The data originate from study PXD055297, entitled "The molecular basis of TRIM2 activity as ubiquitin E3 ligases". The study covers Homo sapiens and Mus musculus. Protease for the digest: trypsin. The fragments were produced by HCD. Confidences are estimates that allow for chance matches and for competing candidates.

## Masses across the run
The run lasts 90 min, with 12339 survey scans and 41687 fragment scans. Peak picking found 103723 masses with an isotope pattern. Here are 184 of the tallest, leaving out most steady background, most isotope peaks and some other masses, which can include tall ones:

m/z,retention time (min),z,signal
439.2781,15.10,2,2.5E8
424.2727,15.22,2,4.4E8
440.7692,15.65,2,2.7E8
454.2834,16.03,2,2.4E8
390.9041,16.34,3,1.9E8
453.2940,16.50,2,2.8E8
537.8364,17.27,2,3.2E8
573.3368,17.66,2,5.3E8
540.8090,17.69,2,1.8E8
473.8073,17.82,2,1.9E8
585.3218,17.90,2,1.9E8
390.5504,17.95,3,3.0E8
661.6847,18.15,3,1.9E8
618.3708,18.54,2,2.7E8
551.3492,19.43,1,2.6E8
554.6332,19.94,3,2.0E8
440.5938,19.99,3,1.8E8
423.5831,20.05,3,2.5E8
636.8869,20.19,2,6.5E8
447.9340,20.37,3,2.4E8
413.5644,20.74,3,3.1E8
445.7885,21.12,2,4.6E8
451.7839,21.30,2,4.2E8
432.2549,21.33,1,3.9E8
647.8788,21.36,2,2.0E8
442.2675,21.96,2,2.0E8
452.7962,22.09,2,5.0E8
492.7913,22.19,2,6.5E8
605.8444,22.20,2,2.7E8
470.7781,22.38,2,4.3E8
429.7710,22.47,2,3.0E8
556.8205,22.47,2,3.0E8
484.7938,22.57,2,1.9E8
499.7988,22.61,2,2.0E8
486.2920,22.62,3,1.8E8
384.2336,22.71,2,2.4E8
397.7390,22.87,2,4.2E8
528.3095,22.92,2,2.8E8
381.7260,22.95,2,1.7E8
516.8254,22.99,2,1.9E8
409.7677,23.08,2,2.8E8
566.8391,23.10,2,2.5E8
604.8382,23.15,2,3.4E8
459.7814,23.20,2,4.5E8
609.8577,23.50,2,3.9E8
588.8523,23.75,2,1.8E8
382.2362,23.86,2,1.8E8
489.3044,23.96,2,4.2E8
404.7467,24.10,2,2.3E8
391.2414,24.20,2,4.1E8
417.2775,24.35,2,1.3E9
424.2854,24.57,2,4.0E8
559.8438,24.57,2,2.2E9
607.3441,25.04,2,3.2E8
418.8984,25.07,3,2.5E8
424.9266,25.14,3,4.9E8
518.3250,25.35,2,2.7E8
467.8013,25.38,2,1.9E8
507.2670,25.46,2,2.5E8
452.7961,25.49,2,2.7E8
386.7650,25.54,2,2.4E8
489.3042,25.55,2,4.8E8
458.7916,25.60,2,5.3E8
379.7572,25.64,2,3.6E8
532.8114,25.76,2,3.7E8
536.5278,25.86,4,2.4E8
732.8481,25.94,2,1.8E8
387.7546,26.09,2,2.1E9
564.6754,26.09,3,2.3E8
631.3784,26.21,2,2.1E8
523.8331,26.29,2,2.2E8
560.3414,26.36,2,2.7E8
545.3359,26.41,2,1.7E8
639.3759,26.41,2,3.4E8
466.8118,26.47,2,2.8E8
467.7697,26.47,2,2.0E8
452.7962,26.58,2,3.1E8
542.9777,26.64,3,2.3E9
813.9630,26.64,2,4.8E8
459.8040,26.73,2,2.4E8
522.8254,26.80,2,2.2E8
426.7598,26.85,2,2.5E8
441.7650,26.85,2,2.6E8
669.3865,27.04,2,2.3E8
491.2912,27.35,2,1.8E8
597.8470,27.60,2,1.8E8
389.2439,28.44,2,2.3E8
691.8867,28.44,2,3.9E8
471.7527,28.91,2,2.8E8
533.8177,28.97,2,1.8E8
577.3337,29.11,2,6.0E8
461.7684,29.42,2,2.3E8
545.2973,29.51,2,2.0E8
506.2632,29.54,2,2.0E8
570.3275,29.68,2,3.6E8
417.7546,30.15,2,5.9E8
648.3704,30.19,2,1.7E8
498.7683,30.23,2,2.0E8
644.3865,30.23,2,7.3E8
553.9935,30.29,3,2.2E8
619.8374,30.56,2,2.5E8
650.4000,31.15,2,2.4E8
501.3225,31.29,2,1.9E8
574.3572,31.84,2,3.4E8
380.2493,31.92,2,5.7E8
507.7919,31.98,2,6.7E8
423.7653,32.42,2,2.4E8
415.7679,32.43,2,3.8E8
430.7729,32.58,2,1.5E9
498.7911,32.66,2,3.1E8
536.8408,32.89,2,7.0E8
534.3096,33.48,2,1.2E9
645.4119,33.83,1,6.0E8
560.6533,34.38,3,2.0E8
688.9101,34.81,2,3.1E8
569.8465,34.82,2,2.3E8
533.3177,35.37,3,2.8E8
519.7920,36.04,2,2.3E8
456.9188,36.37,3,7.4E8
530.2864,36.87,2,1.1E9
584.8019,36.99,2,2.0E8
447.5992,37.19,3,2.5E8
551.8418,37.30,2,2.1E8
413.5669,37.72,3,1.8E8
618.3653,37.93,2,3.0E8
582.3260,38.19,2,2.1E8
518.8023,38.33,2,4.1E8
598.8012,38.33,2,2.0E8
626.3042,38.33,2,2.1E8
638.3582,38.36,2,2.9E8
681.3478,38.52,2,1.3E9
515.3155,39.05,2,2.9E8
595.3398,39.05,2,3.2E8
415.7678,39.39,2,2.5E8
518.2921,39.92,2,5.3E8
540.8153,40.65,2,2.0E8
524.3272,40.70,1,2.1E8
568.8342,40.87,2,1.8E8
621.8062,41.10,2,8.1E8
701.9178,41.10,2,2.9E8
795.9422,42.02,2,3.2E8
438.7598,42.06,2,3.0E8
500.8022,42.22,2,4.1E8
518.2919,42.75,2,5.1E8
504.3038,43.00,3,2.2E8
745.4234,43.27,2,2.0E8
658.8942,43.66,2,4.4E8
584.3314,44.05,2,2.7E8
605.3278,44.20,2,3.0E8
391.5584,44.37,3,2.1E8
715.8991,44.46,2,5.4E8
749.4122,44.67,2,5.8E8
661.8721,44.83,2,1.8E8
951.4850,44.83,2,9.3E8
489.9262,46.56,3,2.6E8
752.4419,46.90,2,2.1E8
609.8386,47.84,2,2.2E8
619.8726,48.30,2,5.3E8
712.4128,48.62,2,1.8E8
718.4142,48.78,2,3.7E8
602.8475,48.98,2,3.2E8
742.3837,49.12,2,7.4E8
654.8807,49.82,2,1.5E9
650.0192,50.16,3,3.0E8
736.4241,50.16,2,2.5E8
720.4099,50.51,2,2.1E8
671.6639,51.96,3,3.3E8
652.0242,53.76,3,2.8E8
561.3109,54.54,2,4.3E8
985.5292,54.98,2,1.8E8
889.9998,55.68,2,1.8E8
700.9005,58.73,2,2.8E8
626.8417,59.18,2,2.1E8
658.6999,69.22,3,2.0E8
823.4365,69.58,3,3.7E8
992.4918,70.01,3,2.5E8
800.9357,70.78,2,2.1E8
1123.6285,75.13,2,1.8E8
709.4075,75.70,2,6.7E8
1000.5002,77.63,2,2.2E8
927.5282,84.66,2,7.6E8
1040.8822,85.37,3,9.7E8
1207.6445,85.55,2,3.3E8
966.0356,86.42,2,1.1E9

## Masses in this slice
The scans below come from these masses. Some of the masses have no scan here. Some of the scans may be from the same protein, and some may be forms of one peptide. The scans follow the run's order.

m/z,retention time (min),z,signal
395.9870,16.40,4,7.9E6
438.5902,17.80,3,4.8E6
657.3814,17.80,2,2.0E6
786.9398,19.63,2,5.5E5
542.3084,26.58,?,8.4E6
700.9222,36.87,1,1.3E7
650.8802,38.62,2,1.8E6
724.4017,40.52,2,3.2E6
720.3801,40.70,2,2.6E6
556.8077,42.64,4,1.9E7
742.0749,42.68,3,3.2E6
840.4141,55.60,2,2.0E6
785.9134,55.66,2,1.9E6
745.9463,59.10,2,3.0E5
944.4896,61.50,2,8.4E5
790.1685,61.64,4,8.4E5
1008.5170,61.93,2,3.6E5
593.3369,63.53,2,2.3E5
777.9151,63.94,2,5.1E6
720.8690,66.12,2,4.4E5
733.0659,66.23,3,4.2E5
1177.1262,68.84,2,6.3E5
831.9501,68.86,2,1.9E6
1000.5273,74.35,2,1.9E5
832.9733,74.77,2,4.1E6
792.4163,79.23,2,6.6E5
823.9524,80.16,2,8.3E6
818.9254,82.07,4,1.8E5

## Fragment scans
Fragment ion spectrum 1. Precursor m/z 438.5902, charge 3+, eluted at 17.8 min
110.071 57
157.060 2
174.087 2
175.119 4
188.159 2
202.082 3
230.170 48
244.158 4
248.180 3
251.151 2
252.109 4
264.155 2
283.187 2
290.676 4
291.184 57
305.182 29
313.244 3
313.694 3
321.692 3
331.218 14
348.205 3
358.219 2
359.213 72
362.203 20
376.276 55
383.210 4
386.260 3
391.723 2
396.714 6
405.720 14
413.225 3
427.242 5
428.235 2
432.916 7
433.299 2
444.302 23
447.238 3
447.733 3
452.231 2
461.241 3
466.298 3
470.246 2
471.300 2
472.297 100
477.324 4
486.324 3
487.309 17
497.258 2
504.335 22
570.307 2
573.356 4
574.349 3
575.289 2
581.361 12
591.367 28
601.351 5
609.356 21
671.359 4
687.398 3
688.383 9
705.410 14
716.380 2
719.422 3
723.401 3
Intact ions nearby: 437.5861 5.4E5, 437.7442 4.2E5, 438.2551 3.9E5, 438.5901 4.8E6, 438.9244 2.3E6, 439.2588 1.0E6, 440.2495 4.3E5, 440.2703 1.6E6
Possible peptides:
1. (tmt)-ELHNSQK(tmt) [0.99]
Source protein: Sarcolemmal membrane-associated protein (Slmap, Q3URD3)
Peak annotations:
110.071: imm H
174.087: NS-CO internal
202.082: NS internal
230.170: cleaved tag
244.158: y2-NH3++
251.151: LH internal
252.109: HN internal
305.182: b3++
331.218: a1
359.213: b1
362.203: b4++
376.276: y1
396.714: b5-H2O++
405.720: b5++
413.225: y5-NH3++
432.916: precursor-NH3+++
444.302: a2
472.297: b2
486.324: y2-H2O
487.309: y2-NH3
504.335: y2
573.356: y3-H2O
581.361: a3
591.367: y3
609.356: b3
687.398: y4-H2O
688.383: y4-NH3
705.410: y4
723.401: b4

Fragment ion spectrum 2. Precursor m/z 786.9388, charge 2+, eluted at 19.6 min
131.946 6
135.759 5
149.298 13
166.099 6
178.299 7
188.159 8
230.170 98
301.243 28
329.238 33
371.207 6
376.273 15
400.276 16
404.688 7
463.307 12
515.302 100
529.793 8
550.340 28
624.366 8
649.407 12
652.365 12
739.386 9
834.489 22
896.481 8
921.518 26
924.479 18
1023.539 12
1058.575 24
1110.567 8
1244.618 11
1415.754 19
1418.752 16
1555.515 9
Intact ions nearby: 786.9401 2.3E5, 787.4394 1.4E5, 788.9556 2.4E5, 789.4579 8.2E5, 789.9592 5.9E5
Possible peptides:
1. (tmt)-VADHSGQVSSK(tmt) [0.99]
Source protein: COMM domain-containing protein 6 (Commd6, Q3V4B5)
Peak annotations:
230.170: cleaved tag
301.243: a1
329.238: b1
376.273: y1
400.276: b2
463.307: y2
515.302: b3
529.793: y8++
550.340: y3
624.366: a4
649.407: y4
652.365: b4
739.386: b5
834.489: y6
896.481: a7
921.518: y7
924.479: b7
1023.539: b8
1058.575: y8
1110.567: b9

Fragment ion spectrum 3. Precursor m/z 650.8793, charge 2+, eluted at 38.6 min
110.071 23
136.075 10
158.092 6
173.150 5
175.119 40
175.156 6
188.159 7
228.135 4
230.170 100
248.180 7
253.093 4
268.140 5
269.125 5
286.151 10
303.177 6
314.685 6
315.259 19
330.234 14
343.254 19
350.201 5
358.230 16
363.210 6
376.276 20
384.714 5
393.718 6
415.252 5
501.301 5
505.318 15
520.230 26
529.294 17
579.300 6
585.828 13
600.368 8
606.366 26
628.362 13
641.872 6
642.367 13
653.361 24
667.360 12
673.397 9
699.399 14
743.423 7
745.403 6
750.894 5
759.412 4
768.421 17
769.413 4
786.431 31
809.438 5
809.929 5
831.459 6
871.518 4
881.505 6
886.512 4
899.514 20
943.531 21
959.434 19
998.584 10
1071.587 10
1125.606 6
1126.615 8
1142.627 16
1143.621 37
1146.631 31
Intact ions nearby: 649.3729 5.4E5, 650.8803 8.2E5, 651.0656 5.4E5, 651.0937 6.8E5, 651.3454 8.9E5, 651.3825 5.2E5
Possible peptides:
1. (tmt)-QGNVASLVQR [0.99]
Source protein: CD2-associated protein (Cd2ap, Q9JLQ0)
Peak annotations:
158.092: y1-NH3
175.119: y1
230.170: cleaved tag
286.151: y2-NH3
303.177: y2
330.234: a1
358.230: b1
415.252: b2
501.301: a3
529.294: b3
600.368: a4
628.362: b4
641.872: precursor-H2O++
642.367: precursor-NH3++
673.397: y6
699.399: b5
768.421: b6-H2O
786.431: b6
871.518: a7
881.505: b7-H2O
886.512: y8
899.514: b7
943.531: y9
998.584: b8

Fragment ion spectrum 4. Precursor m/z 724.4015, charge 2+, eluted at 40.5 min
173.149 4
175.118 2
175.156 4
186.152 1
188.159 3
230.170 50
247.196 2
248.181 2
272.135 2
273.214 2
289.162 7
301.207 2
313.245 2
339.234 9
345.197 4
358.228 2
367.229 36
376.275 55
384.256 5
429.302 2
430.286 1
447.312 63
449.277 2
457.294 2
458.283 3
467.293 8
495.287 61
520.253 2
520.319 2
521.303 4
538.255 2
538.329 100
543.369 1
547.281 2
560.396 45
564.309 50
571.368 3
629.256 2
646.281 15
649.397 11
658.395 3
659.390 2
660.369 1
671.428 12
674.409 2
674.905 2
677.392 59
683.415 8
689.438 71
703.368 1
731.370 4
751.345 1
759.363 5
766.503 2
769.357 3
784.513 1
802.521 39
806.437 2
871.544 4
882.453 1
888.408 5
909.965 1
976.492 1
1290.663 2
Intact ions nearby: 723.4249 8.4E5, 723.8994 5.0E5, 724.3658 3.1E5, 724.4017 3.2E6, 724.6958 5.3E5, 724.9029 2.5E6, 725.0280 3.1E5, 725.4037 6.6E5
Possible peptides:
1. (tmt)-HQC(triox)LELAK(tmt) [0.90]
Source protein: Nuclear pore complex protein Nup107 (Nup107, Q8BH74)
Peak annotations:
230.170: cleaved tag
339.234: a1
367.229: b1
376.275: y1
429.302: y2-H2O
430.286: y2-NH3
447.312: y2
467.293: a2
495.287: b2
543.369: y3-NH3
560.396: y3
629.256: b3-NH3
646.281: b3
671.428: y4-H2O
689.438: y4
731.370: a4
759.363: b4
784.513: y5-H2O
802.521: y5
888.408: b5

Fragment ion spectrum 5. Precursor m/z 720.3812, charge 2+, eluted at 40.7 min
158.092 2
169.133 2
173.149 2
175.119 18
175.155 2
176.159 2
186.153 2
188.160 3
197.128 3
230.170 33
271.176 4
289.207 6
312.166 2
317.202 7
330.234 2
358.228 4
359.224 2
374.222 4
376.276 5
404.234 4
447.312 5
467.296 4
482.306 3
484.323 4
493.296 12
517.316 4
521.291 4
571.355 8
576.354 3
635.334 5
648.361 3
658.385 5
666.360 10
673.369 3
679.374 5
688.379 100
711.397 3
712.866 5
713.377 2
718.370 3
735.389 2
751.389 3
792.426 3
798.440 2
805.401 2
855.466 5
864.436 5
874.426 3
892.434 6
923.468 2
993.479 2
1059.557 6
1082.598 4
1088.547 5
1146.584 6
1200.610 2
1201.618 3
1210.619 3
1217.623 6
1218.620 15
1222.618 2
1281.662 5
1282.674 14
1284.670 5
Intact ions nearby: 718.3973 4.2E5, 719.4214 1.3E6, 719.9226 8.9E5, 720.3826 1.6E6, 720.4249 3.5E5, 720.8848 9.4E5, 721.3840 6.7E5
Possible peptides:
1. (tmt)-SGFGGM(ox)SSPVIR [0.99]
Source protein: Nuclear pore complex protein Nup107 (Nup107, Q8BH74)
Peak annotations:
158.092: y1-NH3
175.119: y1
230.170: cleaved tag
271.176: y2-NH3
289.207: a1
317.202: b1
374.222: b2
467.296: y4-NH3
484.323: y4
493.296: a3
521.291: b3
571.355: y5
635.334: b5
658.385: y6
688.379: precursor-CH4SO++
718.370: b6-CH4SO
798.440: y8-CH4SO
805.401: b7-CH4SO
855.466: y9-CH4SO
892.434: b8-CH4SO
1059.557: y11-CH4SO
Apparently also in the isolation window: (tmt)-SSLMSEEAK(tmt) (2+), giving y1 376.276, b2 404.234, y2 447.312, b3 517.316, y3 576.354, b4 648.361, b5 735.389, y5 792.426, b6 864.436, y6 923.468, b7 993.479

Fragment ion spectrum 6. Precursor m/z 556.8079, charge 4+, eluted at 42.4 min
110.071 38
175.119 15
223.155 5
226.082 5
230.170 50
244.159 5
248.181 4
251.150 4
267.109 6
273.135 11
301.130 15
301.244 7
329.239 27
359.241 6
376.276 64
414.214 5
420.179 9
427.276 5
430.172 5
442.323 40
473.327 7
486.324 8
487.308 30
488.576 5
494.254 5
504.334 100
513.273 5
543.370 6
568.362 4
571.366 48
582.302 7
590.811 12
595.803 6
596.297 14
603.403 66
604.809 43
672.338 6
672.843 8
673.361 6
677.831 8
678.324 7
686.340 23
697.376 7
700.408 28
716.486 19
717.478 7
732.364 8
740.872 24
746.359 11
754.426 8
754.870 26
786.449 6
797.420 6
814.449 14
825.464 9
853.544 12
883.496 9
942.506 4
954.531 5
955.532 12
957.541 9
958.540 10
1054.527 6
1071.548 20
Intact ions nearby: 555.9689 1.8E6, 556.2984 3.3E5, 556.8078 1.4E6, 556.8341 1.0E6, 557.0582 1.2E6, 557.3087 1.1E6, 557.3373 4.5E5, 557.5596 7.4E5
Possible peptides:
1. (tmt)-VLEENQEHYHIVQK(tmt) [0.99]
Source protein: Nuclear pore complex protein Nup107 (Nup107, Q8BH74)
Peak annotations:
110.071: imm H
223.155: HI-CO internal
230.170: cleaved tag
244.159: y2-NH3++
251.150: HI internal
267.109: EH internal
273.135: HY-CO internal
301.130: HY internal
301.244: a1
329.239: b1
376.276: y1
414.214: YHI internal
427.276: y5++
430.172: EHY internal
442.323: b2
486.324: y2-H2O
487.308: y2-NH3
504.334: y2
543.370: a3
571.366: b3
595.803: b8-H2O++
596.297: b8-NH3++
603.403: y3
604.809: b8++
677.831: b9-NH3++
686.340: b9++
697.376: y9-NH3++
700.408: b4
716.486: y4
746.359: b10-NH3++
754.870: b10++
797.420: b5-NH3
814.449: b5
853.544: y5
942.506: b6
1054.527: b7-NH3
1071.548: b7

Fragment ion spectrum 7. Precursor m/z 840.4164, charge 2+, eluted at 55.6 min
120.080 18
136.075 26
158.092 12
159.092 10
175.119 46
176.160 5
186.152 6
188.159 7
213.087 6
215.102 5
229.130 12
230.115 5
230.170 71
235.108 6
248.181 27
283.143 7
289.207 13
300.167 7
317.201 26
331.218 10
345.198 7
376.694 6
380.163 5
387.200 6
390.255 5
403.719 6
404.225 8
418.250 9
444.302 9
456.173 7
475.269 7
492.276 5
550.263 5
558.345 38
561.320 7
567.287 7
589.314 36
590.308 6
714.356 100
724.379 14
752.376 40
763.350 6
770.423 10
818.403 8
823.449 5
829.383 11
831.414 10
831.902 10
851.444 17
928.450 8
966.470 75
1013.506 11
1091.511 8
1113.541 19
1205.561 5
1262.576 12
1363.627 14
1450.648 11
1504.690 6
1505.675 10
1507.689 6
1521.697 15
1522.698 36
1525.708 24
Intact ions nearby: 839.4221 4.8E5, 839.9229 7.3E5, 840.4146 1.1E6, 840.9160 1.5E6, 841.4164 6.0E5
Possible peptides:
1. (tmt)-STGNYVDFYSAAR [0.99]
Source protein: Catenin delta-2 (Ctnnd2, O35927)
Peak annotations:
120.080: imm F
136.075: imm Y
158.092: y1-NH3
175.119: y1
215.102: VD internal
229.130: y2-NH3
230.115: SAA internal
230.170: cleaved tag
289.207: a1
300.167: y3-NH3
317.201: b1
387.200: y4-NH3
390.255: a2
404.225: y4
418.250: b2
475.269: b3
550.263: y5-NH3
561.320: a4
567.287: y5
589.314: b4
714.356: y6
724.379: a5
752.376: b5
823.449: a6
829.383: y7
831.414: precursor-H2O++
831.902: precursor-NH3++
851.444: b6
928.450: y8
966.470: b7
1091.511: y9
1113.541: b8
1205.561: y10
1262.576: y11
1363.627: b10

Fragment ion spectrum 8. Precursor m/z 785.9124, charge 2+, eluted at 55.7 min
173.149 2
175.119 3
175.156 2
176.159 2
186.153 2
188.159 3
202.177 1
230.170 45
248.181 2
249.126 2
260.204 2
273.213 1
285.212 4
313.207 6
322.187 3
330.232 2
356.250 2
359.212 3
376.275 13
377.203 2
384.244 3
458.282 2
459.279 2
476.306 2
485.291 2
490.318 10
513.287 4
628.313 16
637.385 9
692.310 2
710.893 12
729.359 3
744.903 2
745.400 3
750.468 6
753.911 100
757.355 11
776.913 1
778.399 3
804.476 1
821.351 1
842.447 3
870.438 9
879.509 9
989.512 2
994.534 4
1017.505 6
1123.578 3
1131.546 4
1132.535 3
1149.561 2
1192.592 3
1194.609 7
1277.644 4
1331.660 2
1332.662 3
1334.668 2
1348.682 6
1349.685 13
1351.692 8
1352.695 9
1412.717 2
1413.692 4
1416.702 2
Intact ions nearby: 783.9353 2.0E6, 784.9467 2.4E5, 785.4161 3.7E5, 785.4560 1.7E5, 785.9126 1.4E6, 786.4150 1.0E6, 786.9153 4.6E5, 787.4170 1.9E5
Possible peptides:
1. (tmt)-M(ox)AEDELFNK(tmt) [0.99]
Source protein: Nuclear pore complex protein Nup107 (Nup107, Q8BH74)
Peak annotations:
230.170: cleaved tag
376.275: y1
377.203: b1
384.244: b2-CH4SO
490.318: y2
513.287: b3-CH4SO
628.313: b4-CH4SO
637.385: y3
692.310: b4
750.468: y4
753.911: precursor-CH4SO++
757.355: b5-CH4SO
776.913: precursor-H2O++
821.351: b5
870.438: b6-CH4SO
879.509: y5
994.534: y6
1017.505: b7-CH4SO
1123.578: y7
1131.546: b8-CH4SO
1194.609: y8

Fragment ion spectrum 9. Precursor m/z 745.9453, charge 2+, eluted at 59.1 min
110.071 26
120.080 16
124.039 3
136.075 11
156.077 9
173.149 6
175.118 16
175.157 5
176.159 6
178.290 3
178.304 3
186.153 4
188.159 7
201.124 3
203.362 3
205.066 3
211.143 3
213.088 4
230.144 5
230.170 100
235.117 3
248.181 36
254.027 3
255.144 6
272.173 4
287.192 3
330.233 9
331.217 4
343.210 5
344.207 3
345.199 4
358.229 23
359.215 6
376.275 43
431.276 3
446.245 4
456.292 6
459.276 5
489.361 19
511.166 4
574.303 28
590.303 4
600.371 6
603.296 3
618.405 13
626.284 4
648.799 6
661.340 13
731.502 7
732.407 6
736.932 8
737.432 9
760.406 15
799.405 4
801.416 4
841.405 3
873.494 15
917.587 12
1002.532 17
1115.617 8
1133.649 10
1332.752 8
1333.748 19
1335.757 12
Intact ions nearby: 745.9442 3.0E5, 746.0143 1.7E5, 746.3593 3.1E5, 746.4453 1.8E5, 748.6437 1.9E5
Possible peptides:
1. (tmt)-QTDSVLELK(tmt) [0.99]
Source protein: Conserved oligomeric Golgi complex subunit 3 (Cog3, Q8CI04)
Peak annotations:
230.170: cleaved tag
330.233: a1
358.229: b1
376.275: y1
459.276: b2
489.361: y2
574.303: b3
618.405: y3
661.340: b4
732.407: a5
736.932: precursor-H2O++
737.432: precursor-NH3++
760.406: b5
873.494: b6
917.587: y6
1002.532: b7
1115.617: b8

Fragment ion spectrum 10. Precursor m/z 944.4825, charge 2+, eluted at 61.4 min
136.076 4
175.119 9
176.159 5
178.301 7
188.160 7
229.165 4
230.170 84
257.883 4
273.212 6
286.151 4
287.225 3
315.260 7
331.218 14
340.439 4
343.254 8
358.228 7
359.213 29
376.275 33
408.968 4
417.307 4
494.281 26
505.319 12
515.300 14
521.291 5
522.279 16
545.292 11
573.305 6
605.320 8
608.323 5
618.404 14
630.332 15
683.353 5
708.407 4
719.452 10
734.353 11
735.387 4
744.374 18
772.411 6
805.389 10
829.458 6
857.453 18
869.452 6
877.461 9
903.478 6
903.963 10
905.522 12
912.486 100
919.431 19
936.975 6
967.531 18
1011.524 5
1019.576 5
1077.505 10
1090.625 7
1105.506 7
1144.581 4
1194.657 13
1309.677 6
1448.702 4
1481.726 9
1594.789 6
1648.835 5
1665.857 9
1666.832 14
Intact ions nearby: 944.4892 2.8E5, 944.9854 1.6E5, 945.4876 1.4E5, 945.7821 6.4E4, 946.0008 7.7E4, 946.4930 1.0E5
Possible peptides:
1. (tmt)-EYM(ox)EANWTLEK(tmt) [0.99]
Source protein: Nuclear pore complex protein Nup107 (Nup107, Q8BH74)
Peak annotations:
136.076: imm Y
230.170: cleaved tag
331.218: a1
359.213: b1
376.275: y1
494.281: a2
505.319: y2
522.279: b2
618.404: y3
719.452: y4
734.353: b4-CH4SO
805.389: b5-CH4SO
905.522: y5
912.486: precursor-CH4SO++
1019.576: y6
1090.625: y7
1448.702: b10-CH4SO

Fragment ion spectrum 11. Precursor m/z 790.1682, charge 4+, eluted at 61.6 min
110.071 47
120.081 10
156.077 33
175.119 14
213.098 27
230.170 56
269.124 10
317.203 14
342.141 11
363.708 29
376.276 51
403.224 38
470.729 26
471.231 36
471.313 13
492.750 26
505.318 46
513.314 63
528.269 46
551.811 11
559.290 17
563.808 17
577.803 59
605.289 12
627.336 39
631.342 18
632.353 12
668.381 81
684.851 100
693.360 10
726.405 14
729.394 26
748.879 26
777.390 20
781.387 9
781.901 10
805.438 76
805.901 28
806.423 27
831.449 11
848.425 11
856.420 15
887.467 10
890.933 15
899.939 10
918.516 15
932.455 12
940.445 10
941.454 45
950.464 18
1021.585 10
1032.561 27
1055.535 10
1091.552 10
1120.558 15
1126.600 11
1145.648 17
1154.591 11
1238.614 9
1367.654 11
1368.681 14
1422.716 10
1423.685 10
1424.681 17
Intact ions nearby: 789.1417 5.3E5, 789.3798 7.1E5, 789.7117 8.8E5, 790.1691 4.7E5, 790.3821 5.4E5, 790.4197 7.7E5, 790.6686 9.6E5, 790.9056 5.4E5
Possible peptides:
1. (tmt)-QRPDEEAVVDQGGTSTILNIHYEK(tmt) [0.98]
Source protein: Electroneutral sodium bicarbonate exchanger 1 (Slc4a8, Q8JZR6)
Peak annotations:
110.071: imm H
230.170: cleaved tag
363.708: b4++
376.276: y1
403.224: y4++
492.750: b6++
505.318: y2
528.269: b7++
577.803: b8++
627.336: b9++
668.381: y3
684.851: b10++
726.405: b4
748.879: b11++
777.390: b12++
805.438: y4
805.901: b13++
831.449: y13++
856.420: b14++
890.933: b15-H2O++
899.939: b15++
918.516: y5
941.454: b16-H2O++
950.464: b16++
1032.561: y6
1055.535: b7
1120.558: b19++
1126.600: a8
1145.648: y7
1154.591: b8
1368.681: b10

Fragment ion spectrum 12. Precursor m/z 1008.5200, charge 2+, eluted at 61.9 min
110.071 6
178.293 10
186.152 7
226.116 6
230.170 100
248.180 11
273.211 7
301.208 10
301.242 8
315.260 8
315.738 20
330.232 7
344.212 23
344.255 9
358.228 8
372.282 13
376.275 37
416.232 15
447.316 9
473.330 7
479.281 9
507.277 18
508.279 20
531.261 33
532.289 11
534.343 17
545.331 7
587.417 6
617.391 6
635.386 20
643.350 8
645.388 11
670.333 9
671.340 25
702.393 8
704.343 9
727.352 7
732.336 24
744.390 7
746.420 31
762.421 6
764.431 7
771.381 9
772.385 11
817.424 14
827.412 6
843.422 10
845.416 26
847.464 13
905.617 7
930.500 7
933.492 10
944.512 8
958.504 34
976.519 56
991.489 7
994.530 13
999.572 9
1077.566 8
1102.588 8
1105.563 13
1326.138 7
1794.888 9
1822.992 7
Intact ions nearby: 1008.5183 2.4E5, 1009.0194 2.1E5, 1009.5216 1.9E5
Possible peptides:
1. (tmt)-ADDNSLLFM(ox)ETSAK(tmt) [0.99]
Source protein: Ras-related protein Rab-5C (Rab5c, P35278) (or a close relative)
Peak annotations:
230.170: cleaved tag
273.211: a1
301.208: b1
376.275: y1
416.232: b2
447.316: y2
531.261: b3
534.343: y3
635.386: y4
704.343: a5
732.336: b5
746.420: y5-H2O
764.431: y5
817.424: a6
827.412: b6-H2O
845.416: b6
847.464: y6-CH4SO
930.500: a7
958.504: b7
976.519: precursor-CH4SO++
1105.563: b8

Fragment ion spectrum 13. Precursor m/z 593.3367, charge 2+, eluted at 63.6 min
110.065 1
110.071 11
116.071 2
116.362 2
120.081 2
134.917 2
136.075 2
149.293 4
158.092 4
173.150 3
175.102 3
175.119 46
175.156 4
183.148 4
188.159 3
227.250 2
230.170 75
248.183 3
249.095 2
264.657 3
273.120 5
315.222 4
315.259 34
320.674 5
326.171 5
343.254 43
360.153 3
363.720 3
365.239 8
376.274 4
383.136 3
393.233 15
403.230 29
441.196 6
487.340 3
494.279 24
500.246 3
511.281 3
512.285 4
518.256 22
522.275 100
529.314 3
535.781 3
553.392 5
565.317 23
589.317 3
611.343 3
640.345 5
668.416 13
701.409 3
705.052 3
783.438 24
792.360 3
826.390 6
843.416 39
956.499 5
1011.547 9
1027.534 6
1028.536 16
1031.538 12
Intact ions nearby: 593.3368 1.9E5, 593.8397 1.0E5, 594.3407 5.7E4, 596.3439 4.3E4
Possible peptides:
1. (tmt)-LPLDDLDR [0.90]
Source protein: Nuclear pore complex protein Nup107 (Nup107, Q8BH74)
Peak annotations:
158.092: y1-NH3
175.119: y1
230.170: cleaved tag
273.120: y2-NH3
315.259: a1
326.171: PLD internal
343.254: b1
403.230: y3
441.196: PLDD internal
500.246: y4-H2O
518.256: y4
553.392: b3
668.416: b4
783.438: b5
826.390: y7-NH3
843.416: y7
1011.547: b7

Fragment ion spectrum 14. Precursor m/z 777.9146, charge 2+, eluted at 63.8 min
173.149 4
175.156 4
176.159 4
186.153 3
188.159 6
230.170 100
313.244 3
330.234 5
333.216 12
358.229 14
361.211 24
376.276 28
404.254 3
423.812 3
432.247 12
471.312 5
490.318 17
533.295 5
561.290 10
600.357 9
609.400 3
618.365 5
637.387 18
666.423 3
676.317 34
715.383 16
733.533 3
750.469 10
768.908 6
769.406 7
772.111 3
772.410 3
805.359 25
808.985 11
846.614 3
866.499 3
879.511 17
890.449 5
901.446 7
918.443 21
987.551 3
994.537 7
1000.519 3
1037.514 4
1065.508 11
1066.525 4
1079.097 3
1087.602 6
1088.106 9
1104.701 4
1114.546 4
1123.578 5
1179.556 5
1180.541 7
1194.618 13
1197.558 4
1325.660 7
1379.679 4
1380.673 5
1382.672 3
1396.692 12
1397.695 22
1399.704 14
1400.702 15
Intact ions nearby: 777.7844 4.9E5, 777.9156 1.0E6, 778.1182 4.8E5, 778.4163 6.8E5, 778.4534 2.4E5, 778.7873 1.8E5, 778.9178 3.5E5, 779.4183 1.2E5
Compared with scan 8, this peptide measures about 16.00 Da lighter. The peaks in common include scan 8's y1, y2, y3, y4, y5, y6, y7 and y8. Moved by the same mass: that scan's b1 to 361.211, b4 to 676.317, b5 to 805.359.
Possible peptides:
1. (tmt)-MAEDELFNK(tmt) [0.99]
Source protein: Nuclear pore complex protein Nup107 (Nup107, Q8BH74)
Peak annotations:
230.170: cleaved tag
333.216: a1
361.211: b1
376.276: y1
404.254: a2
432.247: b2
490.318: y2
533.295: a3
561.290: b3
637.387: y3
676.317: b4
750.469: y4
768.908: precursor-H2O++
769.406: precursor-NH3++
805.359: b5
879.511: y5
890.449: a6
918.443: b6
994.537: y6
1037.514: a7
1065.508: b7
1123.578: y7
1179.556: b8
1194.618: y8

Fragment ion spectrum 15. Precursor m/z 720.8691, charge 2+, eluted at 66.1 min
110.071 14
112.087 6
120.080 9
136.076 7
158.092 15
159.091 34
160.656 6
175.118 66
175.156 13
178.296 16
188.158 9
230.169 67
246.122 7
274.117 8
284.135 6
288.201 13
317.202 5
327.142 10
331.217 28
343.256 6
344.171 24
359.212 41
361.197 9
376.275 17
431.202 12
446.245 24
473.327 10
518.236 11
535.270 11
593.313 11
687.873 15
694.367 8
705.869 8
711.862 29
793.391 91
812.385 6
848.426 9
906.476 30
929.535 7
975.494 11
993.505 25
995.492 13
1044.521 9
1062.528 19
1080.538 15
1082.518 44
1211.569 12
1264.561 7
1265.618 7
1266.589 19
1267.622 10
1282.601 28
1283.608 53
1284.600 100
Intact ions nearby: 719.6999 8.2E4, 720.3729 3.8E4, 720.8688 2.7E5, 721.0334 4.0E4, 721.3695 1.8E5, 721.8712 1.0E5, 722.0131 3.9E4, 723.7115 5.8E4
Possible peptides:
1. (tmt)-ESFEAISSWR [0.99]
Source protein: Ras-related protein Rab-23 (Rab23, P35288)
Peak annotations:
112.087: imm R-NH3
120.080: imm F
158.092: y1-NH3
159.091: imm W
175.118: y1
230.169: cleaved tag
246.122: SW-CO internal
274.117: SW internal
331.217: a1
344.171: y2-NH3
359.212: b1
361.197: y2
431.202: y3-NH3
446.245: b2
518.236: y4-NH3
593.313: b3
711.862: precursor-H2O++
793.391: b5
848.426: y7
906.476: b6
975.494: b7-H2O
993.505: b7
995.492: y8
1062.528: b8-H2O
1080.538: b8
1082.518: y9

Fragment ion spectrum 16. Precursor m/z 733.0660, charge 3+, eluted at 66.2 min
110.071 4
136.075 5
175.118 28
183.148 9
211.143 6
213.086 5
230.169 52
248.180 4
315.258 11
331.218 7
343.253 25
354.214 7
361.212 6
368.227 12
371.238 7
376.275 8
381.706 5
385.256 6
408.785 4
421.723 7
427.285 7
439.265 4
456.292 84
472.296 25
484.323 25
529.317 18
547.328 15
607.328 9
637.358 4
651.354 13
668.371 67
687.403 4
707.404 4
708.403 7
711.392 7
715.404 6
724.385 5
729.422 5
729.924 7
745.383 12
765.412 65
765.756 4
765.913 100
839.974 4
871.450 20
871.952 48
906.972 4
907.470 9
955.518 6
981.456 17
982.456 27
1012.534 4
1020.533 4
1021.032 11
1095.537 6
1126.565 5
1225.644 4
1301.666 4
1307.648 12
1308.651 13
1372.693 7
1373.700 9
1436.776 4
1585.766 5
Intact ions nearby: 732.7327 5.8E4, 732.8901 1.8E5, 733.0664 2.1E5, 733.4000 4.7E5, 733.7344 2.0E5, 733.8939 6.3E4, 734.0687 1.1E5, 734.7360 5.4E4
Possible peptides:
1. (tmt)-MGSTRPLVTELDPDAPIR [0.99]
Source protein: Nuclear pore complex protein Nup107 (Nup107, Q8BH74)
Peak annotations:
175.118: y1
230.169: cleaved tag
361.212: b1
368.227: y3-NH3
381.706: b5++
385.256: y3
421.723: b6-NH3++
439.265: y4-NH3
456.292: y4
651.354: b10++
668.371: y6
745.383: b5-NH3
765.412: b12++
765.913: b12++ isotope
871.450: b14++
906.972: b15++
955.518: b7-NH3
1126.565: y10
1225.644: y11

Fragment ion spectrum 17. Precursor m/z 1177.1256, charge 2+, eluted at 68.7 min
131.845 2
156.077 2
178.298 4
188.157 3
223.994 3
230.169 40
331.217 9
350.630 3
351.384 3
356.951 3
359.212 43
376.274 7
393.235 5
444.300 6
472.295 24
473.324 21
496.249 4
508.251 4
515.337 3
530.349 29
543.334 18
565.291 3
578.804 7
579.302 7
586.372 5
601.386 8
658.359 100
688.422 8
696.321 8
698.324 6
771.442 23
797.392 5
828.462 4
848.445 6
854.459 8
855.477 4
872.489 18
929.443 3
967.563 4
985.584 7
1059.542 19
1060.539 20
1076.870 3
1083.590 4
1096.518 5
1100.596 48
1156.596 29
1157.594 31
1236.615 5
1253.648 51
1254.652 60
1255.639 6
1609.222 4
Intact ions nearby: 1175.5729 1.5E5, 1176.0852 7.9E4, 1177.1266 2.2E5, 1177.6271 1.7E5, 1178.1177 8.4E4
Possible peptides:
1. (tmt)-ELADITLDPPPNC(cam)SAGPK(tmt) [0.99]
Source protein: Ubiquitin-conjugating enzyme E2 E1 (Ube2e1, P52482)
Peak annotations:
230.169: cleaved tag
331.217: a1
359.212: b1
376.274: y1
444.300: a2
472.295: b2
473.324: y2
515.337: a3
530.349: y3
543.334: b3
578.804: y9++
579.302: y9++ isotope
601.386: y4
658.359: b4
688.422: y5
771.442: b5
848.445: y6
872.489: b6
967.563: b7-H2O
985.584: b7
1059.542: y8
1060.539: y8 isotope
1100.596: b8
1156.596: y9
1157.594: y9 isotope
1236.615: y10-NH3
1253.648: y10
1254.652: y10 isotope

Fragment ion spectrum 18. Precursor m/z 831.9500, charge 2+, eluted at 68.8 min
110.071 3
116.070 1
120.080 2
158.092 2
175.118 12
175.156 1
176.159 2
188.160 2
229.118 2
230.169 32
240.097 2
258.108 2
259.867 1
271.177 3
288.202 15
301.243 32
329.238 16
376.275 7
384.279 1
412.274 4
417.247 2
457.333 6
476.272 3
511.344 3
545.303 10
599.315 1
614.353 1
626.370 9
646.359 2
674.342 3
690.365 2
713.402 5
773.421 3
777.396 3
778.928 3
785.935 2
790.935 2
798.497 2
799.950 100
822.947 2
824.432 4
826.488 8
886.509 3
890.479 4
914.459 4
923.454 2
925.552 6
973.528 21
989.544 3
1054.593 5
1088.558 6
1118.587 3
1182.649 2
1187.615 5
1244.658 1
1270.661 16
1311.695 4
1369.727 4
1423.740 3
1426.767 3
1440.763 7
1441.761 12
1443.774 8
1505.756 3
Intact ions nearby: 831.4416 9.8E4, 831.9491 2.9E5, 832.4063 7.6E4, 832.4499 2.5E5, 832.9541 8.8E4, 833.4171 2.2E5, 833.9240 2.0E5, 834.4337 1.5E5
Possible peptides:
1. (tmt)-VM(ox)VDSLVEQEIR [0.99]
Source protein: Nuclear pore complex protein Nup107 (Nup107, Q8BH74)
Peak annotations:
158.092: y1-NH3
175.118: y1
230.169: cleaved tag
271.177: y2-NH3
288.202: y2
301.243: a1
329.238: b1
412.274: b2-CH4SO
417.247: y3
476.272: b2
511.344: b3-CH4SO
545.303: y4
626.370: b4-CH4SO
674.342: y5
690.365: b4
713.402: b5-CH4SO
773.421: y6
777.396: b5
799.950: precursor-CH4SO++
822.947: precursor-H2O++
826.488: b6-CH4SO
886.509: y7
890.479: b6
925.552: b7-CH4SO
973.528: y8
989.544: b7
1054.593: b8-CH4SO
1088.558: y9
1118.587: b8
1182.649: b9-CH4SO
1187.615: y10
1270.661: y11-CH4SO
1311.695: b10-CH4SO

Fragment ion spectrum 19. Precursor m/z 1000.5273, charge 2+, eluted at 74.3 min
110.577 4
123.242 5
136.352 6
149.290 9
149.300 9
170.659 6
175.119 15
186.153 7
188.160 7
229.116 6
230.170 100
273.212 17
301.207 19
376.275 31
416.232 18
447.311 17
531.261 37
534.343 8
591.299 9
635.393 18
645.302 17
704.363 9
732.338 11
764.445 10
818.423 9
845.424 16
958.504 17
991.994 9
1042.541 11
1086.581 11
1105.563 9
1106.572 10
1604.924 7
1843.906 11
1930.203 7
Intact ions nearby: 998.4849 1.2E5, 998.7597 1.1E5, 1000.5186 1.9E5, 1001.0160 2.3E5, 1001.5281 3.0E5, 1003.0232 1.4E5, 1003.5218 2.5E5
Compared with scan 12, the neutral mass is about 15.99 Da lighter. The peaks in common include that scan's b5, b6, b7, b8, y1, y2, y3 and y4.
Possible peptides:
1. (tmt)-ADDNSLLFMETSAK(tmt) [0.99]
Source protein: Ras-related protein Rab-5C (Rab5c, P35278) (or a close relative)
Peak annotations:
230.170: cleaved tag
273.212: a1
301.207: b1
376.275: y1
416.232: b2
447.311: y2
531.261: b3
534.343: y3
635.393: y4
645.302: b4
732.338: b5
845.424: b6
958.504: b7
1042.541: y7
1105.563: b8
1106.572: b8 isotope

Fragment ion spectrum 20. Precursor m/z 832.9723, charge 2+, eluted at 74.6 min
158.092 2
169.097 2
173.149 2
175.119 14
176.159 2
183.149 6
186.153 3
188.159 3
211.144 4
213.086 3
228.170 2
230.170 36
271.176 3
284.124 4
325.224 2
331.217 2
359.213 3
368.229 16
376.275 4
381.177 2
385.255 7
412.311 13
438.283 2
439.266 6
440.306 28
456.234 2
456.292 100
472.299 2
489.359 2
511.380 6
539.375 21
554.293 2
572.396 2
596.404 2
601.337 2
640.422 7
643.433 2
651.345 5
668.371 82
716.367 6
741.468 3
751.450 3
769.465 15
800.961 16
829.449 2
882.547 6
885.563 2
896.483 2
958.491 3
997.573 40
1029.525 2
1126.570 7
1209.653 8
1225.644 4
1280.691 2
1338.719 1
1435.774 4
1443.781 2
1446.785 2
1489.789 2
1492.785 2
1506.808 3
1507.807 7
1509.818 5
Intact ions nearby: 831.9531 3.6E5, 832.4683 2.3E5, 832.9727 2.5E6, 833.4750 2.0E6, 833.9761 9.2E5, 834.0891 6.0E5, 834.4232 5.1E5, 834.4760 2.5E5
Compared with scan 16, the neutral mass is about 532.25 Da lighter. Recurring here: that scan's y1, y3, y4, y6, y10 and y11.
Possible peptides:
1. (tmt)-PLVTELDPDAPIR [0.99]
Source protein: Nuclear pore complex protein Nup107 (Nup107, Q8BH74)
Peak annotations:
158.092: y1-NH3
169.097: AP internal
175.119: y1
183.149: PI-CO internal
211.144: PI internal
213.086: DP internal
230.170: cleaved tag
271.176: y2-NH3
284.124: PDA internal
368.229: y3-NH3
381.177: PDAP internal
385.255: y3
412.311: a2
438.283: y4-H2O
439.266: y4-NH3
440.306: b2
456.292: y4
511.380: a3
539.375: b3
554.293: y5-NH3
640.422: b4
651.345: y6-NH3
668.371: y6
741.468: a5
751.450: b5-H2O
769.465: b5
882.547: b6
896.483: y8
997.573: b7
1126.570: y10
1209.653: b9
1225.644: y11
1280.691: b10
1338.719: y12

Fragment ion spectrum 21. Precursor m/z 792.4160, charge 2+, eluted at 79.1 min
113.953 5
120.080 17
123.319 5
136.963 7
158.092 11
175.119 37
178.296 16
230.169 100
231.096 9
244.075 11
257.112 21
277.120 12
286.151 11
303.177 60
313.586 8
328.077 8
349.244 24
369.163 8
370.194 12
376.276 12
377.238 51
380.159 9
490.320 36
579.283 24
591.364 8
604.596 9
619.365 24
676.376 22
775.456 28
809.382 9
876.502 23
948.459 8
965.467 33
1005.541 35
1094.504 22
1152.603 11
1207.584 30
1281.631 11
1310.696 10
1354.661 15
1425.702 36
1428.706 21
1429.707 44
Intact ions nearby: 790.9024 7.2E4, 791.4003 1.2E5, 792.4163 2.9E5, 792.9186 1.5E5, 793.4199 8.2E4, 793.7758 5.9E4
Possible peptides:
1. (tmt)-FLEGVTEFEQR [0.99]
Source protein: Nuclear pore complex protein Nup107 (Nup107, Q8BH74)
Peak annotations:
120.080: imm F
158.092: y1-NH3
175.119: y1
230.169: cleaved tag
231.096: TE internal
277.120: EF internal
286.151: y2-NH3
303.177: y2
349.244: a1
377.238: b1
490.320: b2
579.283: y4
591.364: a3
619.365: b3
676.376: b4
775.456: b5
809.382: y6
876.502: b6
965.467: y8
1005.541: b7
1094.504: y9
1152.603: b8
1207.584: y10
1281.631: b9

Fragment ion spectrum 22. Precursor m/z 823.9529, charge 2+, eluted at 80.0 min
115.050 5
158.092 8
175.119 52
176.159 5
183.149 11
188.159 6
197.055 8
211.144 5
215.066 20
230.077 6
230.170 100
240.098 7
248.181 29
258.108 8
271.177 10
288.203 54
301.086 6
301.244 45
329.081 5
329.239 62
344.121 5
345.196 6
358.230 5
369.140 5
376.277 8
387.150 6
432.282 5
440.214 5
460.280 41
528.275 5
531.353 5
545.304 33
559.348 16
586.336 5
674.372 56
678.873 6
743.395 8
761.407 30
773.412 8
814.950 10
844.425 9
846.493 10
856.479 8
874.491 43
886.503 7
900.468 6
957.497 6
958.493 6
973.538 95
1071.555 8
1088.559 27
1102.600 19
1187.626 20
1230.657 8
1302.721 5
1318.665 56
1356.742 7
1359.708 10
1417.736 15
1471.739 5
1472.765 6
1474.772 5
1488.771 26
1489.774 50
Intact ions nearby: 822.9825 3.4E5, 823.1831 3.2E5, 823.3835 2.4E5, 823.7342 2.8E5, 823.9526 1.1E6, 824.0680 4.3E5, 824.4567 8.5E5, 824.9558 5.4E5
Compared with scan 18, the neutral mass is about 15.99 Da lighter. The peaks in common include scan 18's y1, y2, y4, y6, y7, y8, y9 and y10. Moved by the same mass: that scan's b2 to 460.280, b4 to 674.372, b5 to 761.407, b6 to 874.491, b8 to 1102.600.
Possible peptides:
1. (tmt)-VMVDSLVEQEIR [0.99]
Source protein: Nuclear pore complex protein Nup107 (Nup107, Q8BH74)
Peak annotations:
158.092: y1-NH3
175.119: y1
230.170: cleaved tag
240.098: EQ-H2O internal
258.108: EQ internal
271.177: y2-NH3
288.203: y2
301.244: a1
329.239: b1
369.140: EQE-H2O internal
387.150: EQE internal
432.282: a2
460.280: b2
528.275: y4-NH3
531.353: a3
545.304: y4
559.348: b3
674.372: b4
743.395: b5-H2O
761.407: b5
773.412: y6
814.950: precursor-H2O++
846.493: a6
856.479: b6-H2O
874.491: b6
886.503: y7
973.538: y8
1088.559: y9
1102.600: b8
1187.626: y10
1230.657: b9
1318.665: y11
1359.708: b10

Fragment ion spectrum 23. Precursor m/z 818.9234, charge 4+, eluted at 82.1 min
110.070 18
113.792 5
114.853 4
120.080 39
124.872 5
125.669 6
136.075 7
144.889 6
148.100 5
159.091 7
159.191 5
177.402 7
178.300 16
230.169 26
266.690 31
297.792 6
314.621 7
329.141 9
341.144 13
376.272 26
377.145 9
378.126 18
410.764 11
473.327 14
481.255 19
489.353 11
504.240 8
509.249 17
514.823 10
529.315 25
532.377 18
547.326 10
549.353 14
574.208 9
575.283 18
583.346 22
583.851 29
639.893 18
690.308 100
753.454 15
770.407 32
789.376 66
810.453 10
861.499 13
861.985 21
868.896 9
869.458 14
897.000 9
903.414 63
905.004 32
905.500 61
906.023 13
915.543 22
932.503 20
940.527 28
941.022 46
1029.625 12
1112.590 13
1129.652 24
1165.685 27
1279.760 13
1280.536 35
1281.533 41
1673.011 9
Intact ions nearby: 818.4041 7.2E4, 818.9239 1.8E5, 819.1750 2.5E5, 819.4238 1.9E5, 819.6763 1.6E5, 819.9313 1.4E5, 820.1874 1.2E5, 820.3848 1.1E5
Possible peptides:
1. (tmt)-ETDDVNFDDIASSENLLHLTANRPK(tmt) [0.99]
Source protein: CD2-associated protein (Cd2ap, Q9JLQ0)
Peak annotations:
110.070: imm H
120.080: imm F
230.169: cleaved tag
329.141: DVN internal
376.272: y1
377.145: NFD internal
378.126: FDD internal
473.327: y2
514.823: y7++
575.283: b3
583.346: y8++
583.851: y8++ isotope
639.893: y9++
690.308: b4
753.454: y11++
789.376: b5
861.499: y13++
903.414: b6
905.004: y14++
905.500: y14++ isotope
915.543: y6
940.527: y15++
941.022: y15++ isotope
1165.685: y8
1280.536: b9
1281.533: b9 isotope

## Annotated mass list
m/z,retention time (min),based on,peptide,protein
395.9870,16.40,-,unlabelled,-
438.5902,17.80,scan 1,(tmt)-ELHNSQK(tmt),Slmap
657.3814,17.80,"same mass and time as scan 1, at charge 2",(tmt)-ELHNSQK(tmt),Slmap
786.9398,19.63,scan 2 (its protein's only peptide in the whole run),(tmt)-VADHSGQVSSK(tmt),Commd6 (rests on one peptide)
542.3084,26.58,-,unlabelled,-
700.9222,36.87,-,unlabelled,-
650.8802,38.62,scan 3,(tmt)-QGNVASLVQR,Cd2ap
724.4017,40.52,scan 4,(tmt)-HQC(triox)LELAK(tmt),Nup107
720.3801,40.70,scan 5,(tmt)-SGFGGM(ox)SSPVIR,Nup107
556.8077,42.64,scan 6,(tmt)-VLEENQEHYHIVQK(tmt),Nup107
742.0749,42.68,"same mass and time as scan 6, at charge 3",(tmt)-VLEENQEHYHIVQK(tmt),Nup107
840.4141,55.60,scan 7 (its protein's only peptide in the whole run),(tmt)-STGNYVDFYSAAR,Ctnnd2 (rests on one peptide)
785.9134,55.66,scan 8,(tmt)-M(ox)AEDELFNK(tmt),Nup107
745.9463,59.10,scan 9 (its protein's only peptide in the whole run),(tmt)-QTDSVLELK(tmt),Cog3 (rests on one peptide)
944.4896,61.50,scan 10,(tmt)-EYM(ox)EANWTLEK(tmt),Nup107
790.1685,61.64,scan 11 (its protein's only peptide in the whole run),(tmt)-QRPDEEAVVDQGGTSTILNIHYEK(tmt),Slc4a8 (rests on one peptide)
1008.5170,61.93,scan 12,(tmt)-ADDNSLLFM(ox)ETSAK(tmt),Rab5c (or a close relative)
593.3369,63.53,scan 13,(tmt)-LPLDDLDR,Nup107
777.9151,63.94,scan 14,(tmt)-MAEDELFNK(tmt),Nup107
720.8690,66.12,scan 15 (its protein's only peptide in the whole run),(tmt)-ESFEAISSWR,Rab23 (rests on one peptide)
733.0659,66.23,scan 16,(tmt)-MGSTRPLVTELDPDAPIR,Nup107
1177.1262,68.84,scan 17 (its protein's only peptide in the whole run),(tmt)-ELADITLDPPPNC(cam)SAGPK(tmt),Ube2e1 (rests on one peptide)
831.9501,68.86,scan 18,(tmt)-VM(ox)VDSLVEQEIR,Nup107
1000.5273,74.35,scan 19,(tmt)-ADDNSLLFMETSAK(tmt),Rab5c (or a close relative)
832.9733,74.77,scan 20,(tmt)-PLVTELDPDAPIR,Nup107
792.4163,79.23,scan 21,(tmt)-FLEGVTEFEQR,Nup107
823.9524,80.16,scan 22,(tmt)-VMVDSLVEQEIR,Nup107
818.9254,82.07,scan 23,(tmt)-ETDDVNFDDIASSENLLHLTANRPK(tmt),Cd2ap

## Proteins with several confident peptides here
- Scans 3 and 23: 2 peptides of CD2-associated protein (Cd2ap, Q9JLQ0). These scans cover residues 75-84 and 471-495 of its 637 residues.
- Scans 4, 5, 6, 8, 10, 13, 14, 16, 18, 20, 21 and 22: 10 peptides of Nuclear pore complex protein Nup107 (Nup107, Q8BH74). These scans cover residues 4-15, 314-331, 334-341, 415-423, 456-467, 482-492, 505-518 and 609-627 of its 926 residues.